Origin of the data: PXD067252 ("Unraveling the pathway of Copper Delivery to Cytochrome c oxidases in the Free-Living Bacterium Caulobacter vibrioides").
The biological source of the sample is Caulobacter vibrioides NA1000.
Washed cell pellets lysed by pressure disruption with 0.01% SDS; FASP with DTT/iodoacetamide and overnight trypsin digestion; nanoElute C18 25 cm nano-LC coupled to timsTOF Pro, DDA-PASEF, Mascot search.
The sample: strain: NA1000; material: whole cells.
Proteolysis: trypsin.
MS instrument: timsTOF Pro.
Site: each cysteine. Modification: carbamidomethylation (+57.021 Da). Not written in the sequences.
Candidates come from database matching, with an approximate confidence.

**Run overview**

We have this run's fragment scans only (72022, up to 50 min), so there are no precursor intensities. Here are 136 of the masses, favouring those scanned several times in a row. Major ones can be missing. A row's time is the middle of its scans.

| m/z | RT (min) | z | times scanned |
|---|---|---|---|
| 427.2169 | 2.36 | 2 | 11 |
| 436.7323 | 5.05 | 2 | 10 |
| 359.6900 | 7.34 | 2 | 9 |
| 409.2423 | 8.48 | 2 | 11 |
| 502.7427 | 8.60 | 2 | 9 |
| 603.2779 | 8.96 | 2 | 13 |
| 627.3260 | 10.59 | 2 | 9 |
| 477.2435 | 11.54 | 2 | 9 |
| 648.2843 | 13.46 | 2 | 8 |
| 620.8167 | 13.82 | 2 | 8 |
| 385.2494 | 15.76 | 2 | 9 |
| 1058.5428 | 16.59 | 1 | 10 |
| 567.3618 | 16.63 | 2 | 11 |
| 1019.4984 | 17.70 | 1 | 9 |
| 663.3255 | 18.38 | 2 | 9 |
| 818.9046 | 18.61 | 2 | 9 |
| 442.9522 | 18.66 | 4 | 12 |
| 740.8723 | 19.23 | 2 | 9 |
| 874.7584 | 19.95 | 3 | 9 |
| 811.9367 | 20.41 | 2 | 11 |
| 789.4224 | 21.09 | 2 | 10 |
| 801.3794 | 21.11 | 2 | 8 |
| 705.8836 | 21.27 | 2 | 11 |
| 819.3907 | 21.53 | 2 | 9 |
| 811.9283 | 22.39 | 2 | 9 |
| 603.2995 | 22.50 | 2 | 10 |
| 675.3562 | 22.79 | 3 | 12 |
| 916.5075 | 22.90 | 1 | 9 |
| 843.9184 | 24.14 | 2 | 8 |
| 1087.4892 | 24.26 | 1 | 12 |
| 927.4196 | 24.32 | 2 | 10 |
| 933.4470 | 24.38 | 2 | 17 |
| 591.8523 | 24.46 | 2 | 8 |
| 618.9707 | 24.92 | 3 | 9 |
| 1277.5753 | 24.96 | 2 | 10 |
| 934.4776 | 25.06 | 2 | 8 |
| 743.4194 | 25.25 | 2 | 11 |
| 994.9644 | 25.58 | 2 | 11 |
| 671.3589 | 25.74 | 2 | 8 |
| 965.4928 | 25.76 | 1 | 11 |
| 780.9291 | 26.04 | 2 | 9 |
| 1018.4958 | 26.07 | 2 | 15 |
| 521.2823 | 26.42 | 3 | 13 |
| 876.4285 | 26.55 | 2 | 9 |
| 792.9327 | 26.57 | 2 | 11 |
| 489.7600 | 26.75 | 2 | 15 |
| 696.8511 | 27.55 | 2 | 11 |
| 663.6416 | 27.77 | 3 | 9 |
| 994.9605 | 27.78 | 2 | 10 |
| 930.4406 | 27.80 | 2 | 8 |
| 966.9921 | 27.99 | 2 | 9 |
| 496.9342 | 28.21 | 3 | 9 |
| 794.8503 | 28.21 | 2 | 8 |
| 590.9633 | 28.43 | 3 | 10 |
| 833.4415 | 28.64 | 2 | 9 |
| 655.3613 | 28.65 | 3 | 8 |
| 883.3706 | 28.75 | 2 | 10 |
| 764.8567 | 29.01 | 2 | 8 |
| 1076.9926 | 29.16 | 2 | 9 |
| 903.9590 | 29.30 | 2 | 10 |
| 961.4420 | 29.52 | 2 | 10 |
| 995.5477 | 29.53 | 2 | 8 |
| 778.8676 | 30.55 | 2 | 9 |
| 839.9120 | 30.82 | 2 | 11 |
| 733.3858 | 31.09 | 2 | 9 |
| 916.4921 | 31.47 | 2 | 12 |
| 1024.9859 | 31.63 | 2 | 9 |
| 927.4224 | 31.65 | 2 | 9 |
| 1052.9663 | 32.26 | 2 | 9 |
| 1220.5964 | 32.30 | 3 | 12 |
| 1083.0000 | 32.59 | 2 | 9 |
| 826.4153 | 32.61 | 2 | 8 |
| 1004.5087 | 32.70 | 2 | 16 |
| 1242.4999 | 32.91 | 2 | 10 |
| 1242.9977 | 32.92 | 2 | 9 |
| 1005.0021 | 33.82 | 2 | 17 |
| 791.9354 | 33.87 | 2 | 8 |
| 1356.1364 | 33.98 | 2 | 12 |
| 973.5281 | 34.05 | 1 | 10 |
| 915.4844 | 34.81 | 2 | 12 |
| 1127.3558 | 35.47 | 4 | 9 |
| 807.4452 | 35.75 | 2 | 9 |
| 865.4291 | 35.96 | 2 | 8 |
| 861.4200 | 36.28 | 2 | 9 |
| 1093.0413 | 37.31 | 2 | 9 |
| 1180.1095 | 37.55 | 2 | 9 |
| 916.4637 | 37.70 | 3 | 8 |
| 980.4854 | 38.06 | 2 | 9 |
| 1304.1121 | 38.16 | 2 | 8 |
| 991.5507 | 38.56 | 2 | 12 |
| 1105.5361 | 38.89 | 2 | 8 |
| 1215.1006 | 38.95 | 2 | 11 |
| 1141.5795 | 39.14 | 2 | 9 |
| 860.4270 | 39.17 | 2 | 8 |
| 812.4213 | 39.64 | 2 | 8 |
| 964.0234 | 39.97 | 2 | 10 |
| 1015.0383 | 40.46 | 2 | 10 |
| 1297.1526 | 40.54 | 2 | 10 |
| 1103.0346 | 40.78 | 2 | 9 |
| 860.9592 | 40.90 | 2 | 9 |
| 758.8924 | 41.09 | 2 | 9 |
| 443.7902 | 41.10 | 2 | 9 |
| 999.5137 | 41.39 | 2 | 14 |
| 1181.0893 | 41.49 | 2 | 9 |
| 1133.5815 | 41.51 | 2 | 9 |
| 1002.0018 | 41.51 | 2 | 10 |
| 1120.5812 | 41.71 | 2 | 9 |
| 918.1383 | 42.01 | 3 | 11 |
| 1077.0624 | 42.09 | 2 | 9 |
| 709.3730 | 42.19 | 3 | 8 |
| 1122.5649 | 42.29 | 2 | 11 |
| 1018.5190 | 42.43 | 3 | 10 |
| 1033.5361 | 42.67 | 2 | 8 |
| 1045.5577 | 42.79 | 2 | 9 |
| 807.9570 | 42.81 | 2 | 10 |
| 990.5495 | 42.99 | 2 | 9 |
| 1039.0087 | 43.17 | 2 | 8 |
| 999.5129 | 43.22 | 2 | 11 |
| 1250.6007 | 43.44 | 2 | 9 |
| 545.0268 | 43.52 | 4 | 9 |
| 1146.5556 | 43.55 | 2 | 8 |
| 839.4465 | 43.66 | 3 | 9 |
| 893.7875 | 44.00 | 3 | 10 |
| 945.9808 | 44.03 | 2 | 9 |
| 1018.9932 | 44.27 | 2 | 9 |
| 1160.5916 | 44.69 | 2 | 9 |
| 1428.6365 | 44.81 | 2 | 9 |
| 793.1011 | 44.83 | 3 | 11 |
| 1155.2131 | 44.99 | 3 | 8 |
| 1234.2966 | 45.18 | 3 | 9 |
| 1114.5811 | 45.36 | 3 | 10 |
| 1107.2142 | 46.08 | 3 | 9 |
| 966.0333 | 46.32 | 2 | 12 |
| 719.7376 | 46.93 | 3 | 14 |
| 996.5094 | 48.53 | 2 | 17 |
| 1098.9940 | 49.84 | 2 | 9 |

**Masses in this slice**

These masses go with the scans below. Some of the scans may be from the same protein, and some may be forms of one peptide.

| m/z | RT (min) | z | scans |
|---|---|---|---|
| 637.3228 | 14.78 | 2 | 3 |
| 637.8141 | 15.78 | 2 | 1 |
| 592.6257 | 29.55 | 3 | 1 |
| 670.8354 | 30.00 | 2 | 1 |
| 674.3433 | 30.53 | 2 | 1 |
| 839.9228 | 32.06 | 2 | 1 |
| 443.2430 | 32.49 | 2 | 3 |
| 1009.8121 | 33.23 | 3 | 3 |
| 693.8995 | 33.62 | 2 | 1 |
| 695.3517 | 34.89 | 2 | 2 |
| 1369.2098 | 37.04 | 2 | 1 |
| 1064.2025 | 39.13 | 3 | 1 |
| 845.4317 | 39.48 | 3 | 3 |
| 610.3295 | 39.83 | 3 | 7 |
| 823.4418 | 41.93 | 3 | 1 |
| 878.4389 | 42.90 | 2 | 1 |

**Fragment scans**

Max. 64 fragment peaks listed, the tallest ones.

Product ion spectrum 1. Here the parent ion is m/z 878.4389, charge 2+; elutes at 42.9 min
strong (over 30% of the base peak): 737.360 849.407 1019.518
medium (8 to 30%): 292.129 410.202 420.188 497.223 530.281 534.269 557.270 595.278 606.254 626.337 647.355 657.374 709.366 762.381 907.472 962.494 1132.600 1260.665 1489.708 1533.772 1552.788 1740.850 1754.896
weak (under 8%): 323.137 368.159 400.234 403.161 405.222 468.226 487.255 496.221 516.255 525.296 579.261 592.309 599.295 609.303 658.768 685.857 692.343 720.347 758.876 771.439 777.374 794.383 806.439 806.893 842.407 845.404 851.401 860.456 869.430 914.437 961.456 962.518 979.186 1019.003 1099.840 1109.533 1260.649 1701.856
Fragment ions: 405.222 [y3] | 534.269 [y4] | 647.355 [y5] | 762.381 [y6] | 849.407 [y7] | 962.494 [y8] | 1019.518 [y9] | 1132.600 [y10] | 1260.665 [y11] | 368.159 [b3] | 496.221 [b4] | 737.360 [b6] | 794.383 [b7] | 907.472 [b8] | 1109.533 [b10] | 516.255 [y4-H2O] | 685.857 [y12-H2O^2] | 1533.772 [y13-H2O] | 468.226 [a4] | 709.366 [a6] | 869.430 [precursor-H2O^2] | 292.129 [internal YQ] | 420.188 [internal YQQ]
Match: GFYQQLGLSDIEVMR
Assignment confidence: very strong, 99%
Other candidates: none in contention
Protein: Tryptophan halogenase superfamily protein (CCNA_01022, A0A0H3C6Y9)

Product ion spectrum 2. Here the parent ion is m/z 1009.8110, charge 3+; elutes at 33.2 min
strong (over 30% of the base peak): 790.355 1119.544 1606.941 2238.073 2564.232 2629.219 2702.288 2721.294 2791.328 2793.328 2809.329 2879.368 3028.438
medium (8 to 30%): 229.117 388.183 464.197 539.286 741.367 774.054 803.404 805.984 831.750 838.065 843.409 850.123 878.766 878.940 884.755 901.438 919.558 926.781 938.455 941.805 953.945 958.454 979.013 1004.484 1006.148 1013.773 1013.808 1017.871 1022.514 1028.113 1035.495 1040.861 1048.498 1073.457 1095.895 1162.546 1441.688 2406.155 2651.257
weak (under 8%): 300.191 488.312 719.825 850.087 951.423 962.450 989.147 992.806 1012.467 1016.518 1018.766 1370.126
Fragment ions: 464.197 [y5] | 790.355 [y9] | 958.454 [y11] | 2629.219 [y25] | 229.117 [b2] | 1016.518 [b10] | 1035.495 [b18^2] | 2238.073 [b20] | 1119.544 [b20^2] | 2406.155 [b22] | 2564.232 [b24] | 2651.257 [b25] | 2809.329 [b27] | 539.286 [b6-H2O] | 2721.294 [b26-NH3] | 2791.328 [b27-H2O] | 300.191 [a3]
Match: EVVASAPPHQAFLDQYCRPAPASASSAAE
Assignment confidence: strong, 90%
Other candidates: none in contention
Protein: Tryptophan halogenase superfamily protein (CCNA_01022, A0A0H3C6Y9)

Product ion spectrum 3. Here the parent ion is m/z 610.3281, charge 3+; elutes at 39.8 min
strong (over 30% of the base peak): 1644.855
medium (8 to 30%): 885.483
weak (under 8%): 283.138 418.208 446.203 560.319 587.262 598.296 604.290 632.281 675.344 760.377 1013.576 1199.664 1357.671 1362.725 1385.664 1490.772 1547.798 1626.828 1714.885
Fragment ions: 560.319 [y5] | 675.344 [y6] | 885.483 [y8] | 1013.576 [y9] | 1199.664 [y10] | 1362.725 [y11] | 1490.772 [y12] | 1547.798 [y13] | 1644.855 [y14] | 1626.828 [y14-H2O] | 283.138 [internal PGQ] | 446.203 [internal PGQY] | 632.281 [internal PGQYW] | 760.377 [internal PGQYWK]
Match: LAPGQYWKPLDGGWIK
Assignment confidence: very strong, 99%
Other candidates: none in contention
Protein: DUF1318 domain-containing protein (CCNA_03667, A0A0H3CDZ2)

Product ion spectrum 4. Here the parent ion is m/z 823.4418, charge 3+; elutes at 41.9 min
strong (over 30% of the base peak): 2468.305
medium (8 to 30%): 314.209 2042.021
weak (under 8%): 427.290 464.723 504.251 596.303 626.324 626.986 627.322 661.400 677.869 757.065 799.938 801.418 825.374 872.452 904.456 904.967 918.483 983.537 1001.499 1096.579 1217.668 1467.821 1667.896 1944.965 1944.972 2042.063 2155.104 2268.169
Fragment ions: 504.251 [y4] | 801.418 [y7] | 872.452 [y8] | 1001.499 [y9] | 626.324 [y11^2] | 904.456 [y17^2] | 1944.965 [y18] | 2042.021 [y19] | 2155.104 [y20] | 2268.169 [y21] | 314.209 [b3] | 427.290 [b4] | 661.400 [b6] | 1217.668 [b12] | 677.869 [b13^2] | 1467.821 [b14] | 1667.896 [b16] | 1096.579 [y10-H2O] | 2468.305 [precursor]
Match: SILLPHPSAGMLHIEAPLSPEMK
Assignment confidence: very strong, 99%
Other candidates: none in contention
Protein: Pseudouridine synthase (CCNA_02059, A0A0H3C9P6)

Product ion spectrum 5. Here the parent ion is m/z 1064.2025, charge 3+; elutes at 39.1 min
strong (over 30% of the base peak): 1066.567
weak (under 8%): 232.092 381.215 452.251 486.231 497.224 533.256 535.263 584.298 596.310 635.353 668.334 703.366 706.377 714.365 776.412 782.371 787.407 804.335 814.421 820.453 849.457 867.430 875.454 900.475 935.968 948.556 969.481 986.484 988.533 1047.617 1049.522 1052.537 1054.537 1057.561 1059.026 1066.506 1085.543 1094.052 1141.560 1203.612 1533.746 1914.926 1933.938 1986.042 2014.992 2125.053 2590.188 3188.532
Fragment ions: no ion series assigned
Match: unknown

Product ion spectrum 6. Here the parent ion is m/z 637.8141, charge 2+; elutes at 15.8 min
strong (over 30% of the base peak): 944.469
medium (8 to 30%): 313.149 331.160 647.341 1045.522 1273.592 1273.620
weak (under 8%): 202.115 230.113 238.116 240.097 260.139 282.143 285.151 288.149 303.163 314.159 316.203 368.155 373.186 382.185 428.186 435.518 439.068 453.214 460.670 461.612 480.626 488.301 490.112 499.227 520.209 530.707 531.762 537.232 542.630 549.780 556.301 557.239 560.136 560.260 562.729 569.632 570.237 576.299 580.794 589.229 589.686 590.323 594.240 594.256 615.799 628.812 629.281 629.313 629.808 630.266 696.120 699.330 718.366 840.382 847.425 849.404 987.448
Fragment ions: 576.299 [y6] | 647.341 [y7] | 718.366 [y8] | 847.425 [y9] | 944.469 [y10] | 1045.522 [y11] | 230.113 [b3] | 331.160 [b4] | 699.330 [b8] | 549.780 [y12-H2O^2] | 313.149 [b4-H2O] | 202.115 [a3] | 303.163 [a4] | 628.812 [precursor-H2O^2] | 629.313 [precursor-NH3^2]
Match: TGATPEAAGQ[Deamidated]ATAK
Assignment confidence: strong, 85%
Other candidates: none of these (very weak, 15%)
Protein: DUF1318 domain-containing protein (CCNA_03667, A0A0H3CDZ2)

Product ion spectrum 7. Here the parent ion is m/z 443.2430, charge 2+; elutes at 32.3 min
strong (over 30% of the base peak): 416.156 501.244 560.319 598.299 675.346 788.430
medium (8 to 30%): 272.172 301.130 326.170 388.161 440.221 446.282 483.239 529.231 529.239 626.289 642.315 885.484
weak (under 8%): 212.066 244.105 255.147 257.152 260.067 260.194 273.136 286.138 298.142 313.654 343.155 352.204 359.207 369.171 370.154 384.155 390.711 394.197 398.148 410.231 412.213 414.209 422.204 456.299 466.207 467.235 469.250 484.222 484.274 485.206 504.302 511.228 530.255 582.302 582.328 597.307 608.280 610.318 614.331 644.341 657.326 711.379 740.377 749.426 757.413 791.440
Fragment ions: 260.194 [y2] | 446.282 [y3] | 560.319 [y5] | 675.346 [y6] | 788.430 [y7] | 326.170 [b3] | 440.221 [b5] | 626.289 [b6] | 657.326 [y6-H2O] | 422.204 [b5-H2O] | 608.280 [b6-H2O] | 598.299 [a6] | 885.484 [precursor] | 286.138 [internal LDG] | 301.130 [internal GGW] | 416.156 [internal DGGW]
Match: PLDGGWIK
Assignment confidence: strong, 95%
Other candidates: none in contention
Protein: DUF1318 domain-containing protein (CCNA_03667, A0A0H3CDZ2)

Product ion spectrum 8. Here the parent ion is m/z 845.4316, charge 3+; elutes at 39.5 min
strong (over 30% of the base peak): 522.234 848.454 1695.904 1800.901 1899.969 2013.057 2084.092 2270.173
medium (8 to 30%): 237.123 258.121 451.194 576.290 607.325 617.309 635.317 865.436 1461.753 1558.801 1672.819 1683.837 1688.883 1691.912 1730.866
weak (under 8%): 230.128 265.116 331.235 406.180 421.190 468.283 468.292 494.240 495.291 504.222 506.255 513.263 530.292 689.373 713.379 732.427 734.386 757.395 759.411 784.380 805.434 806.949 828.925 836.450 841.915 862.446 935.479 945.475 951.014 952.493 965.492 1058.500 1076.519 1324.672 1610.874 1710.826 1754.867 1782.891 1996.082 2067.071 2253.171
Fragment ions: 331.235 [y3] | 468.292 [y4] | 1461.753 [y13] | 1558.801 [y14] | 865.436 [y16^2] | 1800.901 [y17] | 1899.969 [y18] | 2013.057 [y19] | 2084.092 [y20] | 2270.173 [y21] | 757.395 [y21^3] | 265.116 [b2] | 451.194 [b3] | 522.234 [b4] | 635.317 [b5] | 734.386 [b6] | 862.446 [b8] | 1782.891 [y17-H2O] | 2067.071 [y20-NH3] | 504.222 [b4-H2O] | 617.309 [b5-H2O] | 237.123 [a2] | 494.240 [a4] | 607.325 [a5] | 406.180 [internal GNPH]
Match: TYWAIVAGNPHPTEGVMELHLAK
Assignment confidence: very strong, 99%
Other candidates: none in contention
Protein: Pseudouridine synthase (CCNA_02059, A0A0H3C9P6)

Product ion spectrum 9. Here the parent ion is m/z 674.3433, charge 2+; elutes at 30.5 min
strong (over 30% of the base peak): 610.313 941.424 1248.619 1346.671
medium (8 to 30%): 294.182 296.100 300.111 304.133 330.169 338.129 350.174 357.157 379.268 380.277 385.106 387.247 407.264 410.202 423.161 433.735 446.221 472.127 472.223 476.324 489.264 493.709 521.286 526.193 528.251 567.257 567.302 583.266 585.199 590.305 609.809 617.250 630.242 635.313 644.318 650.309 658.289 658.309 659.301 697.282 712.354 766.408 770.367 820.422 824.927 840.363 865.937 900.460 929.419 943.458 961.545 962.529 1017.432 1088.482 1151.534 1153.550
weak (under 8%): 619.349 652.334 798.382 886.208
Fragment ions: 446.221 [y4] | 658.309 [y6] | 941.424 [y9] | 1248.619 [y12] | 294.182 [b3] | 407.264 [b4] | 619.349 [b6]
Match: VPPLPDAPDPSDK
Assignment confidence: very strong, 99%
Other candidates: none in contention
Protein: Pseudouridine synthase (CCNA_02059, A0A0H3C9P6)

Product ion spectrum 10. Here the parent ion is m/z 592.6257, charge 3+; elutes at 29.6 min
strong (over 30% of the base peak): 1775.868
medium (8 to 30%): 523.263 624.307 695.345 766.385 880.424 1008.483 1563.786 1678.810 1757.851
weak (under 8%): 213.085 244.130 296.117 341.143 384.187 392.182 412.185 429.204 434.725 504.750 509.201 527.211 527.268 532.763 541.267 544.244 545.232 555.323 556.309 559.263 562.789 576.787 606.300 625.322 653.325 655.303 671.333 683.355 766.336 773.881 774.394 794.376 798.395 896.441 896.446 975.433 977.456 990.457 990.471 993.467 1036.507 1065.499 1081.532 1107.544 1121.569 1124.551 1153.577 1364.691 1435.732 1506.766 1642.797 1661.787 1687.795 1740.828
Fragment ions: 1081.532 [y9] | 541.267 [y9^2] | 576.787 [y10^2] | 625.322 [y11^2] | 1563.786 [y14] | 213.085 [b2] | 527.211 [b5] | 532.763 [y9-NH3^2] | 773.881 [y14-NH3^2] | 1642.797 [y15-H2O] | 509.201 [b5-H2O]
Match: DPDAQPAETEFVTISR
Assignment confidence: moderate, 75%
Other candidates: none of these (very weak, 25%)
Protein: Pseudouridine synthase (CCNA_02059, A0A0H3C9P6), if the peptide is right

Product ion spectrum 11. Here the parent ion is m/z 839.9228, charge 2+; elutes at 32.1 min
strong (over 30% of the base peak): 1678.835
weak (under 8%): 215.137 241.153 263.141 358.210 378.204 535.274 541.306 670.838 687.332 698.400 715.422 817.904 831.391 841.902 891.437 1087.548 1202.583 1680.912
Fragment ions: 715.422 [y6] | 1087.548 [y10] | 1202.583 [y11] | 215.137 [b2] | 378.204 [b3] | 698.400 [y6-NH3] | 535.274 [y10-H2O^2] | 831.391 [b8-H2O] | 1678.835 [precursor]
Match: TLYVDAGEDGVRLDR
Assignment confidence: strong, 90%
Other candidates: none in contention
Protein: Pseudouridine synthase (CCNA_02059, A0A0H3C9P6)

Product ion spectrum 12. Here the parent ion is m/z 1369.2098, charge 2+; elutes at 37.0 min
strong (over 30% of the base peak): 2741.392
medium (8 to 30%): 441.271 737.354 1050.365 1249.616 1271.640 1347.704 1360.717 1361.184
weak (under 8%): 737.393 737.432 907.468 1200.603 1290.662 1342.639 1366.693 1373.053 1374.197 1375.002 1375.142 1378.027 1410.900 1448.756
Fragment ions: 1448.756 [y13] | 441.271 [b4] | 737.432 [b7] | 1360.717 [b13] | 1271.640 [b12-H2O]
Match: ELVVPAQPKDPDAQPAETEFVTISR
Assignment confidence: weak, 60%
Other candidates: none of these (weak, 40%)
Protein: Pseudouridine synthase (CCNA_02059, A0A0H3C9P6), if the peptide is right

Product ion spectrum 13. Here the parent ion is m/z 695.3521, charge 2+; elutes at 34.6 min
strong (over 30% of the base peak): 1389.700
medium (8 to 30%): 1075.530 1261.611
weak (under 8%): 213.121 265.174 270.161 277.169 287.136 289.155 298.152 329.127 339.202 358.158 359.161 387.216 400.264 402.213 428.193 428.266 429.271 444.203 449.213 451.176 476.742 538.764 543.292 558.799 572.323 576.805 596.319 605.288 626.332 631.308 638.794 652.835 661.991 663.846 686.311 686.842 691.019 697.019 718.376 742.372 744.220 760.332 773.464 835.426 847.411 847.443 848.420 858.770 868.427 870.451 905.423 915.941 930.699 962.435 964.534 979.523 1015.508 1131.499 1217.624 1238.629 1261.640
Fragment ions: 605.288 [y5] | 718.376 [y6] | 847.411 [y7] | 962.435 [y8] | 1075.530 [y9] | 1261.611 [y10] | 631.308 [y10^2] | 428.266 [b3] | 543.292 [b4] | 1015.508 [b8] | 287.136 [y2-NH3] | 298.152 [b2-NH3] | 400.264 [a3] | 686.842 [precursor-NH3^2] | 1389.700 [precursor]
Match: KWLDELTEAER
Assignment confidence: very strong, 99%
Other candidates: none in contention
Protein: GumN superfamily protein (CCNA_00734, A0A0H3C655)

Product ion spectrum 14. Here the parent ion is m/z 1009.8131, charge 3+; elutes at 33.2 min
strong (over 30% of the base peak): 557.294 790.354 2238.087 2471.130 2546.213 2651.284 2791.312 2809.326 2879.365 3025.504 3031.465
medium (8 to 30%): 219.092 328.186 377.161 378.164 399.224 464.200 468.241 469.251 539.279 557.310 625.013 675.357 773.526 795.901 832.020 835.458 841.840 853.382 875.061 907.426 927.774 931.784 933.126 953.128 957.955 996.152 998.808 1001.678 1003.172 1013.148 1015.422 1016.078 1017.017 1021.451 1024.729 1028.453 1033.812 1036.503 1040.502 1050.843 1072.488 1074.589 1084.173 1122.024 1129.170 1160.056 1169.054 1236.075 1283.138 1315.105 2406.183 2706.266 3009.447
Same precursor as scan 2 and at about the same time. The peaks in common include scan 2's b20, b22, b25, b27, y5 and y9.
Fragment ions: 377.161 [y4] | 464.200 [y5] | 790.354 [y9] | 2471.130 [y23] | 1236.075 [y23^2] | 1315.105 [y25^2] | 328.186 [b3] | 399.224 [b4] | 557.294 [b6] | 795.901 [b15^2] | 2238.087 [b20] | 2406.183 [b22] | 2651.284 [b25] | 2809.326 [b27] | 468.241 [b5-H2O] | 539.279 [b6-H2O] | 2546.213 [b24-H2O] | 2791.312 [b27-H2O]
Match: EVVASAPPHQAFLDQYCRPAPASASSAAE
Assignment confidence: strong, 90%
Other candidates: none in contention
Protein: Tryptophan halogenase superfamily protein (CCNA_01022, A0A0H3C6Y9)

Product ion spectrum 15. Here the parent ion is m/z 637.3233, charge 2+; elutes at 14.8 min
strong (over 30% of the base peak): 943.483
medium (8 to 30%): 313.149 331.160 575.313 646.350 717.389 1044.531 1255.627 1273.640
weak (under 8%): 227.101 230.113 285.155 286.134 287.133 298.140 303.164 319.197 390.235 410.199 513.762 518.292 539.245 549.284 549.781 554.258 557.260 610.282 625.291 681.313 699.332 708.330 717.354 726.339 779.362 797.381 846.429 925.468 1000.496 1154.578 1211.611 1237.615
Relative to scan 6, the neutral mass is about 0.98 Da lighter. Recurring here: that scan's b3, b4 and b8. Moved by the same mass: that scan's y6 to 575.313, y7 to 646.350, y8 to 717.389, y9 to 846.429, y10 to 943.483.
Fragment ions: 319.197 [y3] | 390.235 [y4] | 518.292 [y5] | 575.313 [y6] | 646.350 [y7] | 717.389 [y8] | 846.429 [y9] | 943.483 [y10] | 1044.531 [y11] | 230.113 [b3] | 331.160 [b4] | 557.260 [b6] | 699.332 [b8] | 925.468 [y10-H2O] | 513.762 [y11-H2O^2] | 549.284 [y12-H2O^2] | 1154.578 [y13-H2O] | 313.149 [b4-H2O] | 410.199 [b5-H2O] | 539.245 [b6-H2O] | 610.282 [b7-H2O] | 681.313 [b8-H2O] | 303.164 [a4] | 1273.640 [precursor] | 227.101 [internal PE] | 298.140 [internal PEA] | 554.258 [internal PEAAGQ] | 549.781 [y12-H2O^2 M+1]
Match: TGATPEAAGQATAK
Assignment confidence: very strong, 99%
Other candidates: none in contention
Protein: DUF1318 domain-containing protein (CCNA_03667, A0A0H3CDZ2)

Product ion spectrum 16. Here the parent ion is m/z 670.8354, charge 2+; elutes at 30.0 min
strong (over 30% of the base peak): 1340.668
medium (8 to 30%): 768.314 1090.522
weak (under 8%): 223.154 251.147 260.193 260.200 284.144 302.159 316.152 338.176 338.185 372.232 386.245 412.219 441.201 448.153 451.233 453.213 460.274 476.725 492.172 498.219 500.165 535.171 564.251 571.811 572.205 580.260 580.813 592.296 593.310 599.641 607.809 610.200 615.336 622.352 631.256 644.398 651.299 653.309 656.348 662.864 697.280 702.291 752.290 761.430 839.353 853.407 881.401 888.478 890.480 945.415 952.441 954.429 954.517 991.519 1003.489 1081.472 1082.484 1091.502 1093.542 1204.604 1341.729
Fragment ions: 260.200 [y2] | 460.274 [y4] | 644.398 [y6] | 888.478 [y8] | 1003.489 [y9] | 1090.522 [y10] | 251.147 [b2] | 338.185 [b3] | 453.213 [b4] | 697.280 [b6] | 768.314 [b7] | 881.401 [b8] | 441.201 [b8^2] | 952.441 [b9] | 476.725 [b9^2] | 1081.472 [b10] | 593.310 [y11-H2O^2] | 564.251 [b5-H2O] | 223.154 [a2] | 853.407 [a8] | 1340.668 [precursor] | 316.152 [internal ISD] | 1082.484 [b10 M+1]
Match: HISDEDALAELK
Assignment confidence: very strong, 99%
Other candidates: none in contention
Protein: Tryptophan halogenase superfamily protein (CCNA_01022, A0A0H3C6Y9)

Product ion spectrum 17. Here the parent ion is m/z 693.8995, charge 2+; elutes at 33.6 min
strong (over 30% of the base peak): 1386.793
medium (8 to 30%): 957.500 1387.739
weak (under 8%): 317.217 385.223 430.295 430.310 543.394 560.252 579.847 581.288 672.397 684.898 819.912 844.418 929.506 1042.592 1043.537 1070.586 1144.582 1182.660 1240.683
Fragment ions: 317.217 [y3] | 430.310 [y4] | 543.394 [y5] | 579.847 [y11^2] | 385.223 [b3] | 844.418 [b8] | 957.500 [b9] | 1070.586 [b10] | 1240.683 [b12] | 929.506 [a9] | 1042.592 [a10] | 684.898 [precursor-H2O^2] | 1386.793 [precursor]
Match: LDRDTSGVLLLGK
Assignment confidence: very strong, 99%
Other candidates: none in contention
Protein: Pseudouridine synthase (CCNA_02059, A0A0H3C9P6)

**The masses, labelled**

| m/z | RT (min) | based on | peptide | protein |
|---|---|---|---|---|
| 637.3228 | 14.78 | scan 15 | TGATPEAAGQATAK | DUF1318 domain-containing protein (A0A0H3CDZ2) |
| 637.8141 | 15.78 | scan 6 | TGATPEAAGQ[Deamidated]ATAK | DUF1318 domain-containing protein (A0A0H3CDZ2) |
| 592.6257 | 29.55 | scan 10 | DPDAQPAETEFVTISR (uncertain) | Pseudouridine synthase (A0A0H3C9P6), if the peptide is right |
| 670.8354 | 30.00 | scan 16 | HISDEDALAELK | Tryptophan halogenase superfamily protein (A0A0H3C6Y9) |
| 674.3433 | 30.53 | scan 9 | VPPLPDAPDPSDK | Pseudouridine synthase (A0A0H3C9P6) |
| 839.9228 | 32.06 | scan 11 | TLYVDAGEDGVRLDR | Pseudouridine synthase (A0A0H3C9P6) |
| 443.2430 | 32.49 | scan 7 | PLDGGWIK | DUF1318 domain-containing protein (A0A0H3CDZ2) |
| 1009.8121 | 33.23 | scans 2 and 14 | EVVASAPPHQAFLDQYCRPAPASASSAAE | Tryptophan halogenase superfamily protein (A0A0H3C6Y9) |
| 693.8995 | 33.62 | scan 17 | LDRDTSGVLLLGK | Pseudouridine synthase (A0A0H3C9P6) |
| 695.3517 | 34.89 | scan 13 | KWLDELTEAER | GumN superfamily protein (A0A0H3C655) |
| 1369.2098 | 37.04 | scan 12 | ELVVPAQPKDPDAQPAETEFVTISR (uncertain) | Pseudouridine synthase (A0A0H3C9P6), if the peptide is right |
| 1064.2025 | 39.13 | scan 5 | unassigned | - |
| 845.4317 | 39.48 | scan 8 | TYWAIVAGNPHPTEGVMELHLAK | Pseudouridine synthase (A0A0H3C9P6) |
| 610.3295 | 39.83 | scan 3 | LAPGQYWKPLDGGWIK | DUF1318 domain-containing protein (A0A0H3CDZ2) |
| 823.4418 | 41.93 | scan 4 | SILLPHPSAGMLHIEAPLSPEMK | Pseudouridine synthase (A0A0H3C9P6) |
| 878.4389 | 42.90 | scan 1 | GFYQQLGLSDIEVMR | Tryptophan halogenase superfamily protein (A0A0H3C6Y9) |

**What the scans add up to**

- Scans 1, 2, 14 and 16: 3 peptides of Tryptophan halogenase superfamily protein (CCNA_01022, A0A0H3C6Y9). These scans cover residues 59-73, 290-301 and 482-510 of its 510 residues.
- Scans 3, 6, 7 and 15: 3 peptides of DUF1318 domain-containing protein (CCNA_03667, A0A0H3CDZ2). These scans cover residues 83-96 and 102-117 of its 118 residues.
- Scans 4, 8, 9, 11 and 17: 5 peptides of Pseudouridine synthase (CCNA_02059, A0A0H3C9P6). These scans cover residues 8-22, 66-78, 141-153, 173-195 and 283-305 of its 331 residues. Scans 10 and 12 may belong here too.